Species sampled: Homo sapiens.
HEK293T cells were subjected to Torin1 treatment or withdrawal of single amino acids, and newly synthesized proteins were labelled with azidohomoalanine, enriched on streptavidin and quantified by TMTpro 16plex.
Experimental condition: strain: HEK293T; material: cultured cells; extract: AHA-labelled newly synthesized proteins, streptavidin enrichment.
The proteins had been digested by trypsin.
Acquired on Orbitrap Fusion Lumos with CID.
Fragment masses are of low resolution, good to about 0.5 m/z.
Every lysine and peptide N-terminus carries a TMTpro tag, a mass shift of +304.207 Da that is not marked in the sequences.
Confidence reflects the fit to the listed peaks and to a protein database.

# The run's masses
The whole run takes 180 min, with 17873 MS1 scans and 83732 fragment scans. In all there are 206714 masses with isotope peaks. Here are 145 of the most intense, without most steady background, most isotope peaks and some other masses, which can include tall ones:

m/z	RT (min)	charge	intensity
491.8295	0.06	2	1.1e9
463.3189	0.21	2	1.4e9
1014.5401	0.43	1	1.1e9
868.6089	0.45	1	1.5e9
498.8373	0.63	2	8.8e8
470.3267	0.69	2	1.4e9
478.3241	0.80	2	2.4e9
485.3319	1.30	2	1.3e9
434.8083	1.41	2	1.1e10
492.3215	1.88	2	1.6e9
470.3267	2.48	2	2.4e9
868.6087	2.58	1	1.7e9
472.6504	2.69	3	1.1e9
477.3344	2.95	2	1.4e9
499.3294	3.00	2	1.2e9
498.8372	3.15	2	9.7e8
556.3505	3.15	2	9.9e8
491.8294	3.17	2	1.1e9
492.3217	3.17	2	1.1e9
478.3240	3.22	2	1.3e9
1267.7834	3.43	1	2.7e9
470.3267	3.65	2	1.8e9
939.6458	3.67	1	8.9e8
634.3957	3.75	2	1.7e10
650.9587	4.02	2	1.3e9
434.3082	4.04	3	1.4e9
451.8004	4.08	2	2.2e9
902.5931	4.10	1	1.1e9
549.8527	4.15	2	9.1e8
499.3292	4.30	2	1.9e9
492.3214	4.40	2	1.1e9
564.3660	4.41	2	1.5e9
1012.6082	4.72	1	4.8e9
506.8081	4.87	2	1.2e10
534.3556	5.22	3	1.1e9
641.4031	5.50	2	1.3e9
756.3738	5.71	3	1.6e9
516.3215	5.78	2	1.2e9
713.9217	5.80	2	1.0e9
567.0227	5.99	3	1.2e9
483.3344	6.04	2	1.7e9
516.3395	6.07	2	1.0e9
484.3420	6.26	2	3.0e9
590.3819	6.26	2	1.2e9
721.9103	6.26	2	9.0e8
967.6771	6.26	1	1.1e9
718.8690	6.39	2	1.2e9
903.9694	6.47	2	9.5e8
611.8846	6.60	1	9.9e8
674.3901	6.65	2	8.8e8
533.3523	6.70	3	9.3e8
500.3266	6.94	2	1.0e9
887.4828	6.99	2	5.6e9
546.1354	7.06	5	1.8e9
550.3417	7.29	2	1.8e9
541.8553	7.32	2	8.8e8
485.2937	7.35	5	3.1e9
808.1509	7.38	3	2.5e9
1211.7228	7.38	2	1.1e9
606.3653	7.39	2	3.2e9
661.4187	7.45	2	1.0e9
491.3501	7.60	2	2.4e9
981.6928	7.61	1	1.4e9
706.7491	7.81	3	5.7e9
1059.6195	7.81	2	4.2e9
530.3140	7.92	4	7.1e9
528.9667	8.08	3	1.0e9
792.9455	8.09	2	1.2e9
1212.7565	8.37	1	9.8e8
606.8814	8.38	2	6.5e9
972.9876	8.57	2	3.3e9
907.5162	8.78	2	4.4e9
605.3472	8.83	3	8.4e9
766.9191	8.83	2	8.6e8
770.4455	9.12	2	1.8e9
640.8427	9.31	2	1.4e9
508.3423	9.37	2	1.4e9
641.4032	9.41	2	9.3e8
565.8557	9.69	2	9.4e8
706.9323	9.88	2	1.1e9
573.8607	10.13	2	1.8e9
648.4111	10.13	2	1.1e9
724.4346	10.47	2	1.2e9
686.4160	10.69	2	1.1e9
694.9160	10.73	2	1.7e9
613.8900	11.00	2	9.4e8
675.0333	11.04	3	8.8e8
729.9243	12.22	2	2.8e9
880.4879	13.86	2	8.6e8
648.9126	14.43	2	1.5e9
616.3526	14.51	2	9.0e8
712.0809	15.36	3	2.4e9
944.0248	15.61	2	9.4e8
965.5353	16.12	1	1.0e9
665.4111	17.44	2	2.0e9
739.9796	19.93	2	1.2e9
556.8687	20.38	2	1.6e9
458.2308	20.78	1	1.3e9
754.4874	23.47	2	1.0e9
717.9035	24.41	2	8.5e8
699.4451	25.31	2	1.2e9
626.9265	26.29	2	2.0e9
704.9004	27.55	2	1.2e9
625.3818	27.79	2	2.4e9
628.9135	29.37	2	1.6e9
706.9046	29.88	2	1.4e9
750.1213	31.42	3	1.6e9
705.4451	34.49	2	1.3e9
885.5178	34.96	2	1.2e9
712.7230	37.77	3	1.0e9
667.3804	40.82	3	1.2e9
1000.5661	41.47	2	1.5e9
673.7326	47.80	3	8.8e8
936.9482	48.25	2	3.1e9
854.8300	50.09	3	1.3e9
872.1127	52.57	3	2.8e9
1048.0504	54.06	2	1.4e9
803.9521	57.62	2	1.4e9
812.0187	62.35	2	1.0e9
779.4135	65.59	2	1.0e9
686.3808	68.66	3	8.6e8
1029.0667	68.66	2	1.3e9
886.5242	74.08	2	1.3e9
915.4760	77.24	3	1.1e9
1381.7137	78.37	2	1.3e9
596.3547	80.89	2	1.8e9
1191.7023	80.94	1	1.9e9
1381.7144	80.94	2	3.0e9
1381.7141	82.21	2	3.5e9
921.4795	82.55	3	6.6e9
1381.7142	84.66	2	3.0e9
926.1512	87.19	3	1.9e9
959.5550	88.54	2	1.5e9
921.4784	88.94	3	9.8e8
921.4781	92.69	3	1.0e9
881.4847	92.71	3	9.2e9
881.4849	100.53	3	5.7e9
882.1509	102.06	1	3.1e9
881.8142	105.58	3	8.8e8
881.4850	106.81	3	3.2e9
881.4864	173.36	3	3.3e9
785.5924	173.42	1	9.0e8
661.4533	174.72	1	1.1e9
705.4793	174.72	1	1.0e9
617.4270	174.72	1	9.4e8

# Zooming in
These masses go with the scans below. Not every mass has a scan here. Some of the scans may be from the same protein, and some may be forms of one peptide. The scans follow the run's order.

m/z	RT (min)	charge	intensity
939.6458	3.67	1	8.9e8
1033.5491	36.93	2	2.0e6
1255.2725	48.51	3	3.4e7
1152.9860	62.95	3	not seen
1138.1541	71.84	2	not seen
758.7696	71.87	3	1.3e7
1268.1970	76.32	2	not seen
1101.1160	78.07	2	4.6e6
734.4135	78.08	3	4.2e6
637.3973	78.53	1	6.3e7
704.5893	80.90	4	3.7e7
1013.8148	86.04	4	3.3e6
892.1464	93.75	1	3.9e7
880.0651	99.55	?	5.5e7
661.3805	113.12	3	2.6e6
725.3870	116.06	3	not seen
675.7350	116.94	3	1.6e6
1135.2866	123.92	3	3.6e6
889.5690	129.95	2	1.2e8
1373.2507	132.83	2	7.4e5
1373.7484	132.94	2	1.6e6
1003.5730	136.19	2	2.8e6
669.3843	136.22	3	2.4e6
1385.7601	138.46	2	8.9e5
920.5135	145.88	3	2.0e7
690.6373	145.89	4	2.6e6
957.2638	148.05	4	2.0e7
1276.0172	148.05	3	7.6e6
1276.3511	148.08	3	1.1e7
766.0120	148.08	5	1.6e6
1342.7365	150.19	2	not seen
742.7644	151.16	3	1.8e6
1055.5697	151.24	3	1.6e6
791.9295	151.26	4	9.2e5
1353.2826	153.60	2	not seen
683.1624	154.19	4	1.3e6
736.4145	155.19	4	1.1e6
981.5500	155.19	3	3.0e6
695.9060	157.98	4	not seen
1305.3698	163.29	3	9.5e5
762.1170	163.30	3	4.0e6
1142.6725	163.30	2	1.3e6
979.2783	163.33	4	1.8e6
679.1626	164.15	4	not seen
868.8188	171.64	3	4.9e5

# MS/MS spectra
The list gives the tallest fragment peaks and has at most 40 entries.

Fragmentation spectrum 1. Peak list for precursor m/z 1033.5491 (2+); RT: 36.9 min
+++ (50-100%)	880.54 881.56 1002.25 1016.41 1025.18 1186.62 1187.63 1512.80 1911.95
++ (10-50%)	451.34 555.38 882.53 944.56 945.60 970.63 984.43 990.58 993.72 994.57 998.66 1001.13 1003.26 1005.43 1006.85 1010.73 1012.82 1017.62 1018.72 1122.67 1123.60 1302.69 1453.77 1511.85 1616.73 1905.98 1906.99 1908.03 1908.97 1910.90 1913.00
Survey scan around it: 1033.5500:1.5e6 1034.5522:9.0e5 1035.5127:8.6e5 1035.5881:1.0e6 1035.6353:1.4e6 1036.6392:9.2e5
Labelled peaks: {"451.34": "y1 +K", "944.56": "y6", "1186.62": "y8 +LE", "1511.85": "y11 +PLD", "555.38": "b2 +SY", "880.54": "b5 +PLD", "993.72": "b6 +L", "1122.67": "b7 +E", "994.57": "b6 iso1"}
Likeliest peptide: SYPLDLEGGSEYK - probable
Source protein: tRNA (cytidine(32)/guanosine(34)-2'-O)-methyltransferase (FTSJ1, Q9UET6)

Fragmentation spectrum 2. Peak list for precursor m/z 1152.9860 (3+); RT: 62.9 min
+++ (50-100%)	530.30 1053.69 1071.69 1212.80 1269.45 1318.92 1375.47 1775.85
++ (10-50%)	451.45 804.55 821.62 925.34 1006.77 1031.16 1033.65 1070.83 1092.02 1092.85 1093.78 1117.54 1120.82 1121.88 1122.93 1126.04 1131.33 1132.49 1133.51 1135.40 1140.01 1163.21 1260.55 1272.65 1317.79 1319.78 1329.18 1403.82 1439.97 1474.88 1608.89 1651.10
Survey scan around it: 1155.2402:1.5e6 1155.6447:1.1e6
Labelled peaks: {"451.45": "y1 +K", "821.62": "y4 +IEQ", "1033.65": "y6 +LV", "1317.79": "y9 +GQV", "1608.89": "y11 +YQ", "1006.77": "b13(2+)", "1070.83": "b14(2+) +Q", "1163.21": "b16(2+) +GQ", "1212.80": "b17(2+) +V", "1269.45": "b18(2+) +L", "1318.92": "b19(2+) +V", "1375.47": "b20(2+) +I", "1439.97": "b21(2+) +E", "1474.88": "b8-18", "925.34": "b12(2+) or y14(2+)", "1132.49": "y7 or b5-18"}
Likeliest peptide: NKPDSTIQDAGLYQGQVLVIEQK - confident
Source protein: Ubiquitin carboxyl-terminal hydrolase 15 (USP15, Q9Y4E8)

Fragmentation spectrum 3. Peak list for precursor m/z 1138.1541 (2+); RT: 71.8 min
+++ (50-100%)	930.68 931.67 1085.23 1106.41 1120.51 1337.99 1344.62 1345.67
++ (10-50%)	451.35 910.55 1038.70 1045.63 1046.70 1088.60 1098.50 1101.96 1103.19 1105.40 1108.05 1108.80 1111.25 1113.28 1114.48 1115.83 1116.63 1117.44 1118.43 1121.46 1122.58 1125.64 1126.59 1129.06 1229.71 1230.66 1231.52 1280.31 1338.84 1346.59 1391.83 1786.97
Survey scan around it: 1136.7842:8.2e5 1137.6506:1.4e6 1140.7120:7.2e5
Labelled peaks: {"930.68": "y5", "1045.63": "y6 +D", "1229.71": "b8", "1344.62": "b9 +D"}
Likeliest peptide: AITFFTEDDKPLLR isolated at M+1 - possible
Source protein: Probable ATP-dependent RNA helicase DDX52 (DDX52, Q9Y2R4), if the peptide is right

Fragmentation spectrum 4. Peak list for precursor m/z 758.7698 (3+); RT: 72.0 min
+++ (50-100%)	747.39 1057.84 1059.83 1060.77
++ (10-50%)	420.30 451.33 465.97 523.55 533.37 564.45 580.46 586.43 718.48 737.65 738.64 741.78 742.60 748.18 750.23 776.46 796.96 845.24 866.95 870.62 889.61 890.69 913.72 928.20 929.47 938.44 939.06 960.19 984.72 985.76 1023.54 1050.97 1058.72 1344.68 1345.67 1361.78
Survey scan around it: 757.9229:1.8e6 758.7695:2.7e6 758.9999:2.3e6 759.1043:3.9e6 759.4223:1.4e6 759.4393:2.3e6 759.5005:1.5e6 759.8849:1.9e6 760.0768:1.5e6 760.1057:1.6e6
Labelled peaks: {"465.97": "y5(2+)", "523.55": "y6(2+) +D", "737.65": "b4", "1344.68": "b9", "1050.97": "b13(2+)", "913.72": "y5-17"}
Likeliest peptide: AITFFTEDDKPLLR - probable
Source protein: Probable ATP-dependent RNA helicase DDX52 (DDX52, Q9Y2R4)

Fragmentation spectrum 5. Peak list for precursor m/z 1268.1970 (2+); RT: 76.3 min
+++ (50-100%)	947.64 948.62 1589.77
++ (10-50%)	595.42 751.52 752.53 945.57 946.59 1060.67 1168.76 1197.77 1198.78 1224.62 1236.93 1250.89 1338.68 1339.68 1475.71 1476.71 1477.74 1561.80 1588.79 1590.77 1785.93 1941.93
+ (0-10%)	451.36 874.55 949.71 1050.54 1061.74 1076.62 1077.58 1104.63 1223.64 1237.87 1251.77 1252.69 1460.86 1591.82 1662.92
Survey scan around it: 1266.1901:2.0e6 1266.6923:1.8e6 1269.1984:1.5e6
Labelled peaks: {"451.36": "y1 +K", "595.42": "y3 +GS", "751.52": "y5 +GV", "947.64": "y7 +PV", "1060.67": "y8 +I", "1197.77": "y9 +H", "874.55": "b5", "945.57": "b6 +A", "1076.62": "b7 +M", "1223.64": "b8 +F", "1338.68": "b9 +D", "1475.71": "b10 +H", "1588.79": "b11 +I", "752.53": "y5 iso1", "948.62": "y7 iso1", "1061.74": "y8 iso1", "1077.58": "b7 iso1"}
Likeliest peptide: EQLAQAMFDHIPVGVGSK - confident
Source protein: RNA-splicing ligase RtcB homolog (RTCB, Q9Y3I0)

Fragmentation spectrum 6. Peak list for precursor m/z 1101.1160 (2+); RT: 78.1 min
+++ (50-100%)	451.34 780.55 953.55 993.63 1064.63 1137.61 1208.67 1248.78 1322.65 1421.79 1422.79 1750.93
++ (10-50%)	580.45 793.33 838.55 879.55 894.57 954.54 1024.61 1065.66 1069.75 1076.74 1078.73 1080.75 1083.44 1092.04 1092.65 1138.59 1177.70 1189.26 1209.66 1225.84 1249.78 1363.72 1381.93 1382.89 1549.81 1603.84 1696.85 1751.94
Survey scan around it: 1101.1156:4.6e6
Labelled peaks: {"451.34": "y1 +K", "580.45": "y2 +E", "780.55": "y4 +SI", "879.55": "y5 +V", "993.63": "y6 +N", "1064.63": "y7 +A", "1177.70": "y8 +L", "1248.78": "y9 +A", "1363.72": "y10 +D", "1549.81": "y12 +GE", "1696.85": "y13 +F", "838.55": "b5", "953.55": "b6 +D", "1024.61": "b7 +A", "1137.61": "b8 +L", "1208.67": "b9 +A", "1322.65": "b10 +N", "1421.79": "b11 +V", "1750.93": "b14 +SIE", "1603.84": "b13-18", "1092.04": "precursor-18(2+)", "954.54": "b6 iso1", "1065.66": "y7 iso1", "1138.59": "b8 iso1", "1209.66": "b9 iso1", "1249.78": "y9 iso1", "1422.79": "b11 iso1", "1751.94": "b14 iso1"}
Likeliest peptide: SIFGEDALANVSIEK - confident
Source protein: Coatomer subunit beta (COPB1, P53618)

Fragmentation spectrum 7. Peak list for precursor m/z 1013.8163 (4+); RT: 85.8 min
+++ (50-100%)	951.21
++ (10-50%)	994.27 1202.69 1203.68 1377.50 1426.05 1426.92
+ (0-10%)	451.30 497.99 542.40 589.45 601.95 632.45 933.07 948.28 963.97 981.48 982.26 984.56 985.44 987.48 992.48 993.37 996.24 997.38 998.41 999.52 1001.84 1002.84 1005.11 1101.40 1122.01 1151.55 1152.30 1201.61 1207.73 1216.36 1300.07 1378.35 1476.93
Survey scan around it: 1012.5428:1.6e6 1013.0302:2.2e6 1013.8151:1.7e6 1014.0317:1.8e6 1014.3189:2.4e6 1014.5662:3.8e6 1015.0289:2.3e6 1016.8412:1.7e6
Labelled peaks: {"451.30": "y1 +K", "1151.55": "y19(2+)", "1377.50": "y24(2+)", "1426.05": "y25(2+) +P", "951.21": "y25(3+)", "589.45": "b4", "1202.69": "b11", "601.95": "b11(2+)", "963.97": "b19-18(2+)", "1203.68": "b11 iso1"}
Likeliest peptide: AAAAPAATTATPPPEGAPPQPGVHNLPVPTLFGTVK - possible
Source protein: Zinc finger CCCH domain-containing protein 4 (ZC3H4, Q9UPT8), if the peptide is right

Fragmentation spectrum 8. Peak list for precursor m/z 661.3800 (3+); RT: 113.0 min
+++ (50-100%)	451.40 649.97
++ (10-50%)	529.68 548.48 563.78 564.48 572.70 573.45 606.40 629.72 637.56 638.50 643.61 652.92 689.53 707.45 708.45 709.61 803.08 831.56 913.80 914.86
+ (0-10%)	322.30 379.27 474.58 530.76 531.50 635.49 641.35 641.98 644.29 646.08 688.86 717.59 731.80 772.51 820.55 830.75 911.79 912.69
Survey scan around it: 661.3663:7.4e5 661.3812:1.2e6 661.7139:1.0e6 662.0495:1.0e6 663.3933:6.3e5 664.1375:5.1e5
Labelled peaks: {"322.30": "y2 +FR", "379.27": "y3 +G", "606.40": "y5 +NL", "707.45": "y6 +T", "820.55": "y7 +I", "548.48": "y10(2+) +STS", "531.50": "b2 +LI", "717.59": "b4 +AD", "830.75": "b5 +L", "638.50": "b10(2+)", "474.58": "y4-18", "629.72": "b10-18(2+)"}
Likeliest peptide: LIADLGSTSITNLGFR - confident
Source protein: Protein FAM3C (FAM3C, Q92520)

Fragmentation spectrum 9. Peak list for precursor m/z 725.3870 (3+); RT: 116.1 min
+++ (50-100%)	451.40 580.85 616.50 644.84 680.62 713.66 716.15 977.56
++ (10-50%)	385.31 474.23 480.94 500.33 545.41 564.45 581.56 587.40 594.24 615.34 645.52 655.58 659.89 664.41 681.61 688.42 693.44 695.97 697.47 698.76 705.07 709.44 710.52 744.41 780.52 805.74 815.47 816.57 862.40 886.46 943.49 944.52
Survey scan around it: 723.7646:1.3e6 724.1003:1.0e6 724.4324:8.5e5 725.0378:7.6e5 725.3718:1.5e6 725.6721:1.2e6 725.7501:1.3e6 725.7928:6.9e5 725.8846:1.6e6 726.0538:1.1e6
Labelled peaks: {"385.31": "y3 +PLR", "500.33": "y4 +D", "615.34": "y5 +D", "744.41": "y6 +E", "815.47": "y7 +A", "886.46": "y8 +A", "943.49": "y9 +G", "616.50": "b9(2+)", "644.84": "b10(2+) +G", "680.62": "b11(2+) +A", "716.15": "b12(2+) +A", "780.52": "b13(2+) +E", "816.57": "y7 iso1", "944.52": "y9 iso1"}
Likeliest peptide: ALLQMVEAAGAAEDDPLR - probable
Source protein: Anion exchange protein 2 (SLC4A2, P04920)

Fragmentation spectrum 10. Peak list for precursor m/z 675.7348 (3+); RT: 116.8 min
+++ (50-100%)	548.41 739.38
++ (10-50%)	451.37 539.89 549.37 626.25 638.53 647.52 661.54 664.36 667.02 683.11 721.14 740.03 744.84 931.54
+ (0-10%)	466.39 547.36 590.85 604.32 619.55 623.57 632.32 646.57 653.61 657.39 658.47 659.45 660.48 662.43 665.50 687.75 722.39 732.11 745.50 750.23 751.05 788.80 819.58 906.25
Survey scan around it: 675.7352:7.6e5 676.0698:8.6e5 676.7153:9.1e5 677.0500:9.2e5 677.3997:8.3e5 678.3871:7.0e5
Labelled peaks: {"451.37": "y1 +K", "548.41": "y2 +P", "661.54": "y3 +L", "819.58": "y5 +SA", "745.50": "b4", "931.54": "b6 +GE", "539.89": "b7(2+) +F", "647.52": "b9(2+) +QS", "683.11": "b10(2+) +A", "739.38": "b11(2+) +L", "638.53": "b9-18(2+)", "549.37": "y2 iso1"}
Likeliest peptide: VDLLGEFQSALPK - confident
Source protein: Interferon-stimulated 20 kDa exonuclease-like 2 (ISG20L2, Q9H9L3)

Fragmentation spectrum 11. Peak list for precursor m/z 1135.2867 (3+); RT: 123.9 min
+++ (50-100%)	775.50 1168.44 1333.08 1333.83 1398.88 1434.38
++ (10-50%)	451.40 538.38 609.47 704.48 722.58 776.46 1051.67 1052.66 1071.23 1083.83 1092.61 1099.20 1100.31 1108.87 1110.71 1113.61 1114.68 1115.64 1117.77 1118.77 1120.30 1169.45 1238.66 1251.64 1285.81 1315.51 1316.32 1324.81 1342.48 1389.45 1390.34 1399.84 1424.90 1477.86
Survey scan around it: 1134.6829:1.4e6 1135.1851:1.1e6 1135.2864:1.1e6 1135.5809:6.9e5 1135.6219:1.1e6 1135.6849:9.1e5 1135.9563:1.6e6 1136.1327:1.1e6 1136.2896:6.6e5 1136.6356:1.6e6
Labelled peaks: {"451.40": "y1 +K", "538.38": "y2 +S", "609.47": "y3 +A", "722.58": "y4 +L", "1051.67": "y7 +DTL", "1238.66": "y22(2+)", "1315.51": "y24(2+) +PG", "704.48": "b4", "775.50": "b5 +A", "1168.44": "b22-18(2+)", "1389.45": "b26-18(2+)", "1424.90": "b27-18(2+)", "776.46": "b5 iso1", "1052.66": "y7 iso1"}
Likeliest peptide: ATVQAPGPPGLLDGTADDATTVDTLLASK - probable
Source protein: Integrator complex assembly factor BRAT1 (BRAT1, Q6PJG6)

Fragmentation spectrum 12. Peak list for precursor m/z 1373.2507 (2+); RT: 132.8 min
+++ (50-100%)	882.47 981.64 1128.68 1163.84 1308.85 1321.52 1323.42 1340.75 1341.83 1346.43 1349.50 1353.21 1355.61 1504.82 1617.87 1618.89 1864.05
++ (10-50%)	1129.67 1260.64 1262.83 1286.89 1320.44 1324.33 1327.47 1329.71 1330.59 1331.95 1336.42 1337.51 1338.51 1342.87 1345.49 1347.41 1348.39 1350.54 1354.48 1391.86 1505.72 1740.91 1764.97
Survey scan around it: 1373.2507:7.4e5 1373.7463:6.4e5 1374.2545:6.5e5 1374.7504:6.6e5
Labelled peaks: {"882.47": "y6", "981.64": "y7 +V", "1128.68": "y8 +F", "1740.91": "y13", "1262.83": "b9", "1391.86": "b10 +E", "1504.82": "b11 +L", "1617.87": "b12 +L", "1764.97": "b13 +F", "1864.05": "b14 +V", "1129.67": "y8 iso1", "1505.72": "b11 iso1", "1618.89": "b12 iso1"}
Likeliest peptide: NSAVETVEQELLFVGSETGK - probable
Source protein: Probable ATP-dependent RNA helicase DDX52 (DDX52, Q9Y2R4)

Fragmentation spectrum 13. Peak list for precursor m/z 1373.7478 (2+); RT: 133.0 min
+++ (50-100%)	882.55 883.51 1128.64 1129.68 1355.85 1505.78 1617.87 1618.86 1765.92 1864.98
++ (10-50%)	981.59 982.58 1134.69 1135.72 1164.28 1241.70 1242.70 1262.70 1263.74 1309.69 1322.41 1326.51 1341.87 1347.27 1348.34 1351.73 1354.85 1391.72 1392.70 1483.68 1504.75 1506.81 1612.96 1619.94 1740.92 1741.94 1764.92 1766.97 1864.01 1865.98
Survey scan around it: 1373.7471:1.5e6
Labelled peaks: {"882.55": "y6", "981.59": "y7 +V", "1128.64": "y8 +F", "1241.70": "y9 +L", "1354.85": "y10 +L", "1740.92": "y13 +EQE", "1164.28": "y19(2+)", "1134.69": "b8", "1262.70": "b9 +Q", "1391.72": "b10 +E", "1504.75": "b11 +L", "1617.87": "b12 +L", "1764.92": "b13 +F", "1864.01": "b14 +V", "883.51": "y6 iso1", "982.58": "y7 iso1", "1135.72": "b8 iso1"}
Likeliest peptide: NSAVETVEQELLFVGSETGK isolated at M+1 - likely
Source protein: Probable ATP-dependent RNA helicase DDX52 (DDX52, Q9Y2R4), if the peptide is right

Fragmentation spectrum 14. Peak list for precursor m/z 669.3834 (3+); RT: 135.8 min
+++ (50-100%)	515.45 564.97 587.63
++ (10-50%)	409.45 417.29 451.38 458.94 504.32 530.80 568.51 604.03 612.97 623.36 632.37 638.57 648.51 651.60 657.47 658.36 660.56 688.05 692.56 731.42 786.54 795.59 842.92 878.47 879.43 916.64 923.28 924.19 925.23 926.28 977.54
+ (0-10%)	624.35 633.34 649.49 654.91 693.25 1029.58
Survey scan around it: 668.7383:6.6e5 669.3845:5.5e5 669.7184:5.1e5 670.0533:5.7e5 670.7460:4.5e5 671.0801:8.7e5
Labelled peaks: {"417.29": "y3 +IER", "504.32": "y4 +S", "632.37": "y5 +Q", "731.42": "y6 +V", "878.47": "y7 +F", "977.54": "y8 +V", "692.56": "y12(2+)", "623.36": "b3 +GFN", "1029.58": "b7", "515.45": "b7(2+)", "564.97": "b8(2+) +V", "638.57": "b9(2+) +F", "688.05": "b10(2+) +V", "795.59": "b12(2+) +QS", "786.54": "b12-18(2+)", "916.64": "b6 or b14(2+)", "624.35": "b3 iso1", "633.34": "y5 iso1", "879.43": "y7 iso1"}
Likeliest peptide: GFNPPVLVFVQSIER - confident
Source protein: Probable ATP-dependent RNA helicase DDX52 (DDX52, Q9Y2R4)

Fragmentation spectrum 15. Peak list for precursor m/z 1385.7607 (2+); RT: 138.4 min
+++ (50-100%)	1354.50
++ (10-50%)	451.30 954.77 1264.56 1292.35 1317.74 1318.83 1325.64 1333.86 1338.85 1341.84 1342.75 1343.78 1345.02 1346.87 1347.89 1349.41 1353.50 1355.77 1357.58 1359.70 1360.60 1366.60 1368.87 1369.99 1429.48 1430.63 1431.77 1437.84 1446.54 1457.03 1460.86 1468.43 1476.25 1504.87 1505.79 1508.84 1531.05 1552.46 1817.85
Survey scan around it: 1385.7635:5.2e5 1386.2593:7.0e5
Labelled peaks: {"451.30": "y1 +K", "954.77": "y5", "1341.84": "y9", "1437.84": "y10-17", "1342.75": "y9 iso1"}
Likeliest peptide: LFTFQFNNLGNTDINYIK - possible
Source protein: Ubiquitin carboxyl-terminal hydrolase 15 (USP15, Q9Y4E8), if the peptide is right

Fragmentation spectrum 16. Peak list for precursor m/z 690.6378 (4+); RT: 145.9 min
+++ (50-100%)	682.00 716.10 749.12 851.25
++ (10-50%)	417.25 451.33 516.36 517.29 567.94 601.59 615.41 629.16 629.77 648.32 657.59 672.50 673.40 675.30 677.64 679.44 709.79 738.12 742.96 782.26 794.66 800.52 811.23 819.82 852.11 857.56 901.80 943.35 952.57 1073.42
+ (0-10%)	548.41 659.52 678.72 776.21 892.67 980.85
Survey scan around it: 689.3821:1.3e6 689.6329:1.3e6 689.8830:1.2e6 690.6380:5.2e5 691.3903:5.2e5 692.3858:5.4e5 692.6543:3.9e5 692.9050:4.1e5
Labelled peaks: {"417.25": "y3 +LER", "516.36": "y4 +V", "615.41": "y5 +V", "672.50": "y6 +G", "800.52": "y7 +Q", "857.56": "y8 +G", "659.52": "b3 +LLQ", "794.66": "b11(2+)", "851.25": "b12(2+) +L", "901.80": "b13(2+) +T", "980.85": "b15(2+) +TG", "1073.42": "b17(2+) +QG", "517.29": "y4 iso1"}
Likeliest peptide: LLQYSDALEHLLTTGQGVVLER - confident
Source protein: NADH dehydrogenase [ubiquinone] 1 alpha subcomplex subunit 10, mitochondrial (NDUFA10, O95299)

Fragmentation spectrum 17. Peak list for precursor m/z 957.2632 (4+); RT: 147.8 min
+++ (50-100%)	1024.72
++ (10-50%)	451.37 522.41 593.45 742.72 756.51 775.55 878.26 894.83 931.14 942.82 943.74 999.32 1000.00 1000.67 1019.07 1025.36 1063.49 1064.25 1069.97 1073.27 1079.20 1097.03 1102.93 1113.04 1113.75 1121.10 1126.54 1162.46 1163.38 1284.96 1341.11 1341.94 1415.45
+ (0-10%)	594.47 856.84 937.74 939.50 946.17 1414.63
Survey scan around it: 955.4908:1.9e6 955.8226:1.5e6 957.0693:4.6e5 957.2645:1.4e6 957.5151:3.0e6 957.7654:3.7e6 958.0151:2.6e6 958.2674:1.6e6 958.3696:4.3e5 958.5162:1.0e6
Labelled peaks: {"451.37": "y1 +K", "522.41": "y2 +A", "593.45": "y3 +A", "756.51": "y4 +Y", "878.26": "b15(2+)", "942.82": "b16(2+) +E", "999.32": "b17(2+) +I", "1113.04": "b19(2+) +QV", "1162.46": "b20(2+) +V", "1341.11": "b23(2+) +DEI", "1414.63": "b24(2+) +F", "1113.75": "a9", "594.47": "y3 iso1"}
Likeliest peptide: GLPQLGTLGAGNHYAEIQVVDEIFNEYAAK - probable
Source protein: RNA-splicing ligase RtcB homolog (RTCB, Q9Y3I0)

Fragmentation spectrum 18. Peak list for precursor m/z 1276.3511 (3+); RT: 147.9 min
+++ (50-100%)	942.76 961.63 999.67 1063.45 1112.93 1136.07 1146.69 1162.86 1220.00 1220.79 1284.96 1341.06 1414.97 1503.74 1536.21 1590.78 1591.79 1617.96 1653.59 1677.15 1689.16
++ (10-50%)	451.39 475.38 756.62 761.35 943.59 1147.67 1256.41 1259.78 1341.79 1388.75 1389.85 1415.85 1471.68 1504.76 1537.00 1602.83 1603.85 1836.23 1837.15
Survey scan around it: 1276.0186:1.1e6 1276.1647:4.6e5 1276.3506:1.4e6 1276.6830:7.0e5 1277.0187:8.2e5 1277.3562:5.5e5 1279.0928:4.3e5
Labelled peaks: {"451.39": "y1 +K", "756.62": "y4 +YAA", "1146.69": "y7 +FNE", "1259.78": "y8 +I", "1388.75": "y9 +E", "1503.74": "y10 +D", "1602.83": "y11 +V", "1677.15": "y28(2+)", "475.38": "b2 +GL", "1162.86": "b20(2+)", "1220.00": "b21(2+) +D", "1284.96": "b22(2+) +E", "1414.97": "b24(2+) +IF", "1471.68": "b25(2+) +N", "1536.21": "b26(2+) +E", "1617.96": "b27(2+) +Y", "1653.59": "b28(2+) +A", "1689.16": "b29(2+) +A", "999.67": "y6 or b17(2+)", "1147.67": "y7 iso1", "1389.85": "y9 iso1", "1504.76": "y10 iso1", "1603.85": "y11 iso1"}
Likeliest peptide: GLPQLGTLGAGN[+0.9840]HYAEIQVVDEIFNEYAAK - possible; or GLPQ[+0.9840]LGTLGAGNHYAEIQVVDEIFNEYAAK - unlikely; or GLPQLGTLGAGNHYAEIQ[+0.9840]VVDEIFNEYAAK - unlikely
Source protein: RNA-splicing ligase RtcB homolog (RTCB, Q9Y3I0)

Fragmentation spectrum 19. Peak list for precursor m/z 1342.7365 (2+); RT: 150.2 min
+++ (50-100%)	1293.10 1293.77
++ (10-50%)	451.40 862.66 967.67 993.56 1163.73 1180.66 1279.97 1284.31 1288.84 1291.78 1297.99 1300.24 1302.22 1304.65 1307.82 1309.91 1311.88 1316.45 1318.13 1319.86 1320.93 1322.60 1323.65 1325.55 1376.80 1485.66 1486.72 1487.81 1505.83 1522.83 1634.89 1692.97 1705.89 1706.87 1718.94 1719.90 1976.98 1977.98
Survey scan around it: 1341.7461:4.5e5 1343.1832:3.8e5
Labelled peaks: no assignments
Likeliest peptide: no reliable match

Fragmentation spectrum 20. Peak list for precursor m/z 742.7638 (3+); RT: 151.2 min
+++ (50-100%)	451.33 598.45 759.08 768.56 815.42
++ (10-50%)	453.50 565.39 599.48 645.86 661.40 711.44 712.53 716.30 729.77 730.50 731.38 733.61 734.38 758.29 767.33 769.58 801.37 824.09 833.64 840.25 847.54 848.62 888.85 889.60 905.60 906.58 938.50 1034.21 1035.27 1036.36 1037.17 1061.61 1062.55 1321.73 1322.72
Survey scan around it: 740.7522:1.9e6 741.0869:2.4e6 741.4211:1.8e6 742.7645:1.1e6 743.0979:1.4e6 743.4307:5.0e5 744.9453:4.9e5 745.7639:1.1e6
Labelled peaks: {"451.33": "y1 +K", "598.45": "y2 +F", "711.44": "y3 +L", "768.56": "y4 +G", "905.60": "y5 +H", "453.50": "y5(2+)", "565.39": "y12(3+)", "734.38": "b4", "847.54": "b5 +I", "1061.61": "b7 +VD", "1321.73": "b9 +IF", "661.40": "b9(2+)", "729.77": "b10(2+) +H", "758.29": "b11(2+) +G", "815.42": "b12(2+) +L", "888.85": "b13(2+) +F", "599.48": "y2 iso1", "769.58": "y4 iso1", "848.62": "b5 iso1"}
Likeliest peptide: NDSIIVDIFHGLFK - confident
Source protein: Ubiquitin carboxyl-terminal hydrolase 15 (USP15, Q9Y4E8)

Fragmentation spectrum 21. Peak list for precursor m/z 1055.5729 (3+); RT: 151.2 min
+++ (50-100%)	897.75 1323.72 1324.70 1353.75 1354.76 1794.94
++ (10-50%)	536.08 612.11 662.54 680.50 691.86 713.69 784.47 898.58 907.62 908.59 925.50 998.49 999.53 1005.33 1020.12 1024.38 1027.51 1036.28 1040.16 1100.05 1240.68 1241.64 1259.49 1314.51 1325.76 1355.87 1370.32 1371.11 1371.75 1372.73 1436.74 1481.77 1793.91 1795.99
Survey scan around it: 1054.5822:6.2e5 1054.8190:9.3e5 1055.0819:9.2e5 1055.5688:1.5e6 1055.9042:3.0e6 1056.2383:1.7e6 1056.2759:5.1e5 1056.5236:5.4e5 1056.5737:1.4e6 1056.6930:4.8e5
Labelled peaks: {"784.47": "y7", "998.49": "y9 +TI", "1323.72": "y12 +PEV", "1436.74": "y13 +L", "1793.91": "y16 +PIF", "897.75": "y16(2+)", "680.50": "b3 +FEV", "907.62": "b5 +LN", "536.08": "b6(2+) +Y", "1371.75": "b9 +TSI", "1240.68": "b8-18", "1241.64": "b8-17", "1353.75": "b9-18", "662.54": "y12(2+) or b3-18", "908.59": "b5 iso1", "999.53": "y9 iso1", "1324.70": "y12 iso1", "1354.76": "b9-18 iso1", "1372.73": "b9 iso1"}
Likeliest peptide: FEVLNYTSIPIFLPEVTIGAHQTDR - probable
Source protein: NADH dehydrogenase [ubiquinone] 1 alpha subcomplex subunit 10, mitochondrial (NDUFA10, O95299)

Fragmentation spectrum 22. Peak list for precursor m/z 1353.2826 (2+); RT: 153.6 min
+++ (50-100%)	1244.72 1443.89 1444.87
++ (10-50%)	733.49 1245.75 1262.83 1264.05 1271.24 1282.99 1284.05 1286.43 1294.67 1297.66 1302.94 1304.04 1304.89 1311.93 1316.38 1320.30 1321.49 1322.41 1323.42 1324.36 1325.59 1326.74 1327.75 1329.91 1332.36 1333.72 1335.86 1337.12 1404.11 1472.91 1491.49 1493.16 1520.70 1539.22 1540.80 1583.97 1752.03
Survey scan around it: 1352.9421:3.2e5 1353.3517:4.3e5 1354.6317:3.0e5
Labelled peaks: {"1443.89": "y10", "733.49": "b4", "1262.83": "b9", "1472.91": "b11 +PL", "1329.91": "y9-17", "1244.72": "b9-18", "1245.75": "b9-18 iso1", "1444.87": "y10 iso1"}
Likeliest peptide: DVVDLSESLPLAEELNLLK - possible
Source protein: ATPase family AAA domain-containing protein 5 (ATAD5, Q96QE3), if the peptide is right

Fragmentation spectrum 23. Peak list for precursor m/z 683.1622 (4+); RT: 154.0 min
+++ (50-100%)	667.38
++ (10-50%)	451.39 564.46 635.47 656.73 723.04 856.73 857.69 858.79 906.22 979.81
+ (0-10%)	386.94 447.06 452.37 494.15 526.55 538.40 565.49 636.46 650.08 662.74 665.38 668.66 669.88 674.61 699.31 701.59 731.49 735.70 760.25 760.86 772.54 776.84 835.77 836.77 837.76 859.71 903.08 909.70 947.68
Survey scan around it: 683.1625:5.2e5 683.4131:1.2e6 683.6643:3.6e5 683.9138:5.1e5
Labelled peaks: {"451.39": "y1 +K", "564.46": "y2 +I", "635.47": "y3 +A", "772.54": "y4 +H", "386.94": "y4(2+)", "735.70": "b7(2+)", "856.73": "b9(2+) +LE", "906.22": "b10(2+) +V", "979.81": "b11(2+) +F", "699.31": "b12(3+) +H", "636.46": "y3 iso1"}
Likeliest peptide: M[+15.9949]LIVEKMLEVFHAIK - likely; or MLIVEKM[+15.9949]LEVFHAIK - unlikely
Source protein: Coatomer subunit beta (COPB1, P53618)

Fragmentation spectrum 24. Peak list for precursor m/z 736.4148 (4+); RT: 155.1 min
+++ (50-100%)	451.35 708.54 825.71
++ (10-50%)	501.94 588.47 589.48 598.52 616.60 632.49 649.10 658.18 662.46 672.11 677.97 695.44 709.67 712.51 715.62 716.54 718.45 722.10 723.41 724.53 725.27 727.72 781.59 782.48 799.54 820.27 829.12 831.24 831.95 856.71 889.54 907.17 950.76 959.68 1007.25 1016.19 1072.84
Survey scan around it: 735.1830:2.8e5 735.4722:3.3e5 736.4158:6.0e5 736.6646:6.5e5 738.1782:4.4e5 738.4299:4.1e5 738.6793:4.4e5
Labelled peaks: {"451.35": "y1 +K", "598.52": "y2 +F", "712.51": "y3 +N", "799.54": "y4 +S", "856.71": "y12(2+)", "907.17": "y13(2+) +T", "632.49": "b3 +DVI", "889.54": "b5 +EQ", "959.68": "b14(2+)", "1016.19": "b15(2+) +I", "1072.84": "b16(2+) +L", "695.44": "y3-17", "722.10": "b10-18(2+)", "829.12": "b12-18(2+)", "950.76": "b14-18(2+)", "1007.25": "b15-18(2+)", "781.59": "b11(2+) or y4-18"}
Likeliest peptide: DVIEQLQTTQTIQDILSNFK - probable
Source protein: TAF5-like RNA polymerase II p300/CBP-associated factor-associated factor 65 kDa subunit 5L (TAF5L, O75529)

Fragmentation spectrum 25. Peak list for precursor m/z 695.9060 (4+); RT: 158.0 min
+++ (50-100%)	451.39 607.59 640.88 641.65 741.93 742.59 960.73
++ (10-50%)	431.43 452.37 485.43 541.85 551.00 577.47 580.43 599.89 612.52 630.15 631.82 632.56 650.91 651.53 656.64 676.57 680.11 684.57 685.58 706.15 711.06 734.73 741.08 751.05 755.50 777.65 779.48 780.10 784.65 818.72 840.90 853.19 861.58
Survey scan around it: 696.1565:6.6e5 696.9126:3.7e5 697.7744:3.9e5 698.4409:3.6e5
Labelled peaks: {"451.39": "y1 +K", "580.43": "y2 +E", "651.53": "y3 +A", "861.58": "y5 +PI", "431.43": "y5(2+)", "612.52": "y8(2+) +FNT", "741.08": "y11(2+) +SLG", "784.65": "y12(2+) +S", "840.90": "y13(2+) +I", "650.91": "b10(2+)", "751.05": "b12(2+) +SL", "779.48": "b13(2+) +G", "853.19": "b14(2+) +F", "960.73": "b16(2+) +NT", "485.43": "b2-18", "685.58": "b11-18(2+)", "452.37": "y1 iso1"}
Likeliest peptide: TPGQVLSLISSLGFNTPIAEK - probable
Source protein: Serine/threonine-protein kinase greatwall (MASTL, Q96GX5)

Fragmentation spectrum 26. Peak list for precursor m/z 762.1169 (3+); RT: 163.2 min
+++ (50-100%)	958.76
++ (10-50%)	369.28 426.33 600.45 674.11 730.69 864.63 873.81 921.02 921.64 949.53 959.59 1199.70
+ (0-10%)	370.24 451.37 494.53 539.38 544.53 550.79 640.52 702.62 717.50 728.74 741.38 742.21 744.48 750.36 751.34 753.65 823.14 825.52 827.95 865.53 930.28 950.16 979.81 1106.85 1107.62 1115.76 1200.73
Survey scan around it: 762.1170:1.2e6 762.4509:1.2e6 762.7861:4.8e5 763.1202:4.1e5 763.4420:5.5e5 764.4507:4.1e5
Labelled peaks: {"369.28": "y3 +PPR", "426.33": "y4 +G", "539.38": "y5 +L", "825.52": "y8 +GQT", "1199.70": "b9", "600.45": "b9(2+)", "674.11": "b10(2+) +F", "730.69": "b11(2+) +L", "823.14": "b13(2+) +GQ", "873.81": "b14(2+) +T", "930.28": "b15(2+) +L", "958.76": "b16(2+) +G", "864.63": "b14-18(2+)", "921.02": "b15-18(2+)", "949.53": "b16-18(2+)", "370.24": "y3 iso1", "1200.73": "b9 iso1"}
Likeliest peptide: AQGLELALVFLGQTLGPPR - probable
Source protein: Integrator complex assembly factor BRAT1 (BRAT1, Q6PJG6)

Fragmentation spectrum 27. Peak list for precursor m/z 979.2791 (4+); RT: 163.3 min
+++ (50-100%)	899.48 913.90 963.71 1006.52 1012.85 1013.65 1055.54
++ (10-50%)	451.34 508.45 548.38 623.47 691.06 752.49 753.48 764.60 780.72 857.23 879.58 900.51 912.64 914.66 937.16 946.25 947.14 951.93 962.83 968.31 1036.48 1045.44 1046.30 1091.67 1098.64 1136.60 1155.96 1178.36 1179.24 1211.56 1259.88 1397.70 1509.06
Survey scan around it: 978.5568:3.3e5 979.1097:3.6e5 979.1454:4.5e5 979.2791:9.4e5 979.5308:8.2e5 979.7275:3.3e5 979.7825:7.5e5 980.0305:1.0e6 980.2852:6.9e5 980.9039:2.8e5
Labelled peaks: {"451.34": "y1 +K", "508.45": "y2 +G", "623.47": "y3 +D", "752.49": "y4 +E", "899.48": "y5 +F", "780.72": "y8(2+) +DKL", "946.25": "y11(2+) +DES", "1045.44": "y13(2+) +VV", "548.38": "b2 +QD", "912.64": "b6", "1397.70": "b11", "857.23": "b13(2+) +EW", "913.90": "b14(2+) +L", "1012.85": "b16(2+) +VV", "1178.36": "b19(2+) +DES", "753.48": "y4 iso1", "900.51": "y5 iso1"}
Likeliest peptide: QDPPGIDLASVEWLVVDESDKLFEDGK - confident
Source protein: Probable ATP-dependent RNA helicase DDX52 (DDX52, Q9Y2R4)

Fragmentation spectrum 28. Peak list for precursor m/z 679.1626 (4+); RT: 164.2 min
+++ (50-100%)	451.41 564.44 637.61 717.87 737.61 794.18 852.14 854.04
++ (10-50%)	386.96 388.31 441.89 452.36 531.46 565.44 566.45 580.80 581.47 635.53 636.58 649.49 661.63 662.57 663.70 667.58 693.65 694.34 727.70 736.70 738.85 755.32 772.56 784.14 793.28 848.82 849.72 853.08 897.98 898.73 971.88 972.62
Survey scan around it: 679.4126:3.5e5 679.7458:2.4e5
Labelled peaks: {"451.41": "y1 +K", "564.44": "y2 +I", "635.53": "y3 +A", "772.56": "y4 +H", "386.96": "y4(2+)", "727.70": "b7(2+)", "784.14": "b8(2+) +L", "848.82": "b9(2+) +E", "897.98": "b10(2+) +V", "971.88": "b11(2+) +F", "717.87": "b13(3+) +HA", "531.46": "b2-18", "452.36": "y1 iso1", "565.44": "y2 iso1", "636.58": "y3 iso1"}
Likeliest peptide: MLIVEKMLEVFHAIK - confident
Source protein: Coatomer subunit beta (COPB1, P53618)

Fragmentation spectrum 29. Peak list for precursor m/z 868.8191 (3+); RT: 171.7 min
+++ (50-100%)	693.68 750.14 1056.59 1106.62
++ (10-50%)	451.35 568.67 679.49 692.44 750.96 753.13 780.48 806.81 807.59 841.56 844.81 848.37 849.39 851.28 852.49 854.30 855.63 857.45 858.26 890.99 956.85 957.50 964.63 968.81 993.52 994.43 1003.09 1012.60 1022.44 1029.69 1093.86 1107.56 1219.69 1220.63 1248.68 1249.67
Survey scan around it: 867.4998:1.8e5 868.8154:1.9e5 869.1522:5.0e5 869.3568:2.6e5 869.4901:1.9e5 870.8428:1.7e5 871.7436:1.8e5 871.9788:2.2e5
Labelled peaks: {"692.44": "y6", "993.52": "y9 +SVD", "1106.62": "y10 +L", "1219.69": "y11 +I", "780.48": "b4", "1022.44": "b6 +LE", "1248.68": "b8 +LL", "693.68": "b9(2+) +H", "750.14": "b10(2+) +I", "806.81": "b11(2+) +L", "957.50": "b14(2+) +SVD", "1093.86": "b17(2+) +SEG", "1056.59": "b16-18(2+) or b16-17(2+)", "1107.56": "y10 iso1", "1220.63": "y11 iso1"}
Likeliest peptide: QSLFLELLHILSVDSEGFPR - probable
Source protein: Integrator complex assembly factor BRAT1 (BRAT1, Q6PJG6)

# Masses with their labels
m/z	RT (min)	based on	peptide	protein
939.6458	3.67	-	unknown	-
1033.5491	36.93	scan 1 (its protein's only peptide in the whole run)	SYPLDLEGGSEYK	FTSJ1 (rests on one peptide)
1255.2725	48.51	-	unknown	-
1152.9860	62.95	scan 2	NKPDSTIQDAGLYQGQVLVIEQK	USP15
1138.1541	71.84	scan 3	AITFFTEDDKPLLR isolated at M+1 (uncertain)	DDX52, if the peptide is right
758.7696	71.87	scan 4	AITFFTEDDKPLLR	DDX52
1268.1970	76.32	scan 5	EQLAQAMFDHIPVGVGSK	RTCB
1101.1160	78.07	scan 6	SIFGEDALANVSIEK	COPB1
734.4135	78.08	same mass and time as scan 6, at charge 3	SIFGEDALANVSIEK	COPB1
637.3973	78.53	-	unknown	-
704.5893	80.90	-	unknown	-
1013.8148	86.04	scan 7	AAAAPAATTATPPPEGAPPQPGVHNLPVPTLFGTVK (uncertain)	ZC3H4, if the peptide is right
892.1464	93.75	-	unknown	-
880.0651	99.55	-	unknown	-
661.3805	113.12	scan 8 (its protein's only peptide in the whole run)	LIADLGSTSITNLGFR	FAM3C (rests on one peptide)
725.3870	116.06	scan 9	ALLQMVEAAGAAEDDPLR	SLC4A2
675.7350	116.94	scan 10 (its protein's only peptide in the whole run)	VDLLGEFQSALPK	ISG20L2 (rests on one peptide)
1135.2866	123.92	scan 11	ATVQAPGPPGLLDGTADDATTVDTLLASK	BRAT1
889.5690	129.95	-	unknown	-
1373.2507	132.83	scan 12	NSAVETVEQELLFVGSETGK	DDX52
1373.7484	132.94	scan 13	NSAVETVEQELLFVGSETGK isolated at M+1 (uncertain)	DDX52, if the peptide is right
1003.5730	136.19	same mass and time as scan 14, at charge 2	GFNPPVLVFVQSIER	DDX52
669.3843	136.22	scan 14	GFNPPVLVFVQSIER	DDX52
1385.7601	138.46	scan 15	LFTFQFNNLGNTDINYIK (uncertain)	USP15, if the peptide is right
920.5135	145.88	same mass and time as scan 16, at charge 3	LLQYSDALEHLLTTGQGVVLER	NDUFA10
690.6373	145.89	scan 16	LLQYSDALEHLLTTGQGVVLER	NDUFA10
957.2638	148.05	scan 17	GLPQLGTLGAGNHYAEIQVVDEIFNEYAAK	RTCB
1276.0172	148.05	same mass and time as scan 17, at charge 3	GLPQLGTLGAGNHYAEIQVVDEIFNEYAAK	RTCB
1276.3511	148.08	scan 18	GLPQLGTLGAGN[+0.9840]HYAEIQVVDEIFNEYAAK (site uncertain)	RTCB
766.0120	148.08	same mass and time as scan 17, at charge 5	GLPQLGTLGAGNHYAEIQVVDEIFNEYAAK	RTCB
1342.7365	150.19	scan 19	unknown	-
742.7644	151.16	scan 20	NDSIIVDIFHGLFK	USP15
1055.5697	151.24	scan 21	FEVLNYTSIPIFLPEVTIGAHQTDR	NDUFA10
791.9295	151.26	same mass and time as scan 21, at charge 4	FEVLNYTSIPIFLPEVTIGAHQTDR	NDUFA10
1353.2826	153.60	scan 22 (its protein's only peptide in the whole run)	DVVDLSESLPLAEELNLLK (uncertain)	ATAD5, if the peptide is right (rests on one peptide)
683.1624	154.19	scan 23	M[+15.9949]LIVEKMLEVFHAIK (site uncertain)	COPB1
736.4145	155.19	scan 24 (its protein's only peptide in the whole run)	DVIEQLQTTQTIQDILSNFK	TAF5L (rests on one peptide)
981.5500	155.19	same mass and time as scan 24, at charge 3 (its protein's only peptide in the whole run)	DVIEQLQTTQTIQDILSNFK	TAF5L (rests on one peptide)
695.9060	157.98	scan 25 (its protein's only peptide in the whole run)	TPGQVLSLISSLGFNTPIAEK	MASTL (rests on one peptide)
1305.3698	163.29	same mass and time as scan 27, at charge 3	QDPPGIDLASVEWLVVDESDKLFEDGK	DDX52
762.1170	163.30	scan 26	AQGLELALVFLGQTLGPPR	BRAT1
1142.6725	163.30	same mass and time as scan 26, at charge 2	AQGLELALVFLGQTLGPPR	BRAT1
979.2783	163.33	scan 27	QDPPGIDLASVEWLVVDESDKLFEDGK	DDX52
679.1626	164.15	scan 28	MLIVEKMLEVFHAIK	COPB1
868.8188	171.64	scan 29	QSLFLELLHILSVDSEGFPR	BRAT1

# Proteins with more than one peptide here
- Scans 2 and 20: 2 peptides of Ubiquitin carboxyl-terminal hydrolase 15 (USP15, Q9Y4E8). These scans cover residues 192-214 and 430-443 of its 981 residues. Scan 15 may belong here too.
- Scans 4, 12, 14 and 27: 4 peptides of Probable ATP-dependent RNA helicase DDX52 (DDX52, Q9Y2R4). These scans cover residues 302-328, 380-399, 410-424 and 512-525 of its 599 residues. Scans 3 and 13 may belong here too.
- Scans 5, 17 and 18: 2 peptides of RNA-splicing ligase RtcB homolog (RTCB, Q9Y3I0). These scans cover residues 141-158 and 215-244 of its 505 residues.
- Scans 6, 23 and 28: 2 peptides of Coatomer subunit beta (COPB1, P53618). These scans cover residues 436-450 and 899-913 of its 953 residues.
- Scans 11, 26 and 29: 3 peptides of Integrator complex assembly factor BRAT1 (BRAT1, Q6PJG6). These scans cover residues 330-358, 590-609 and 652-670 of its 821 residues.
- Scans 16 and 21: 2 peptides of NADH dehydrogenase [ubiquinone] 1 alpha subcomplex subunit 10, mitochondrial (NDUFA10, O95299). These scans cover residues 140-161 and 302-326 of its 355 residues.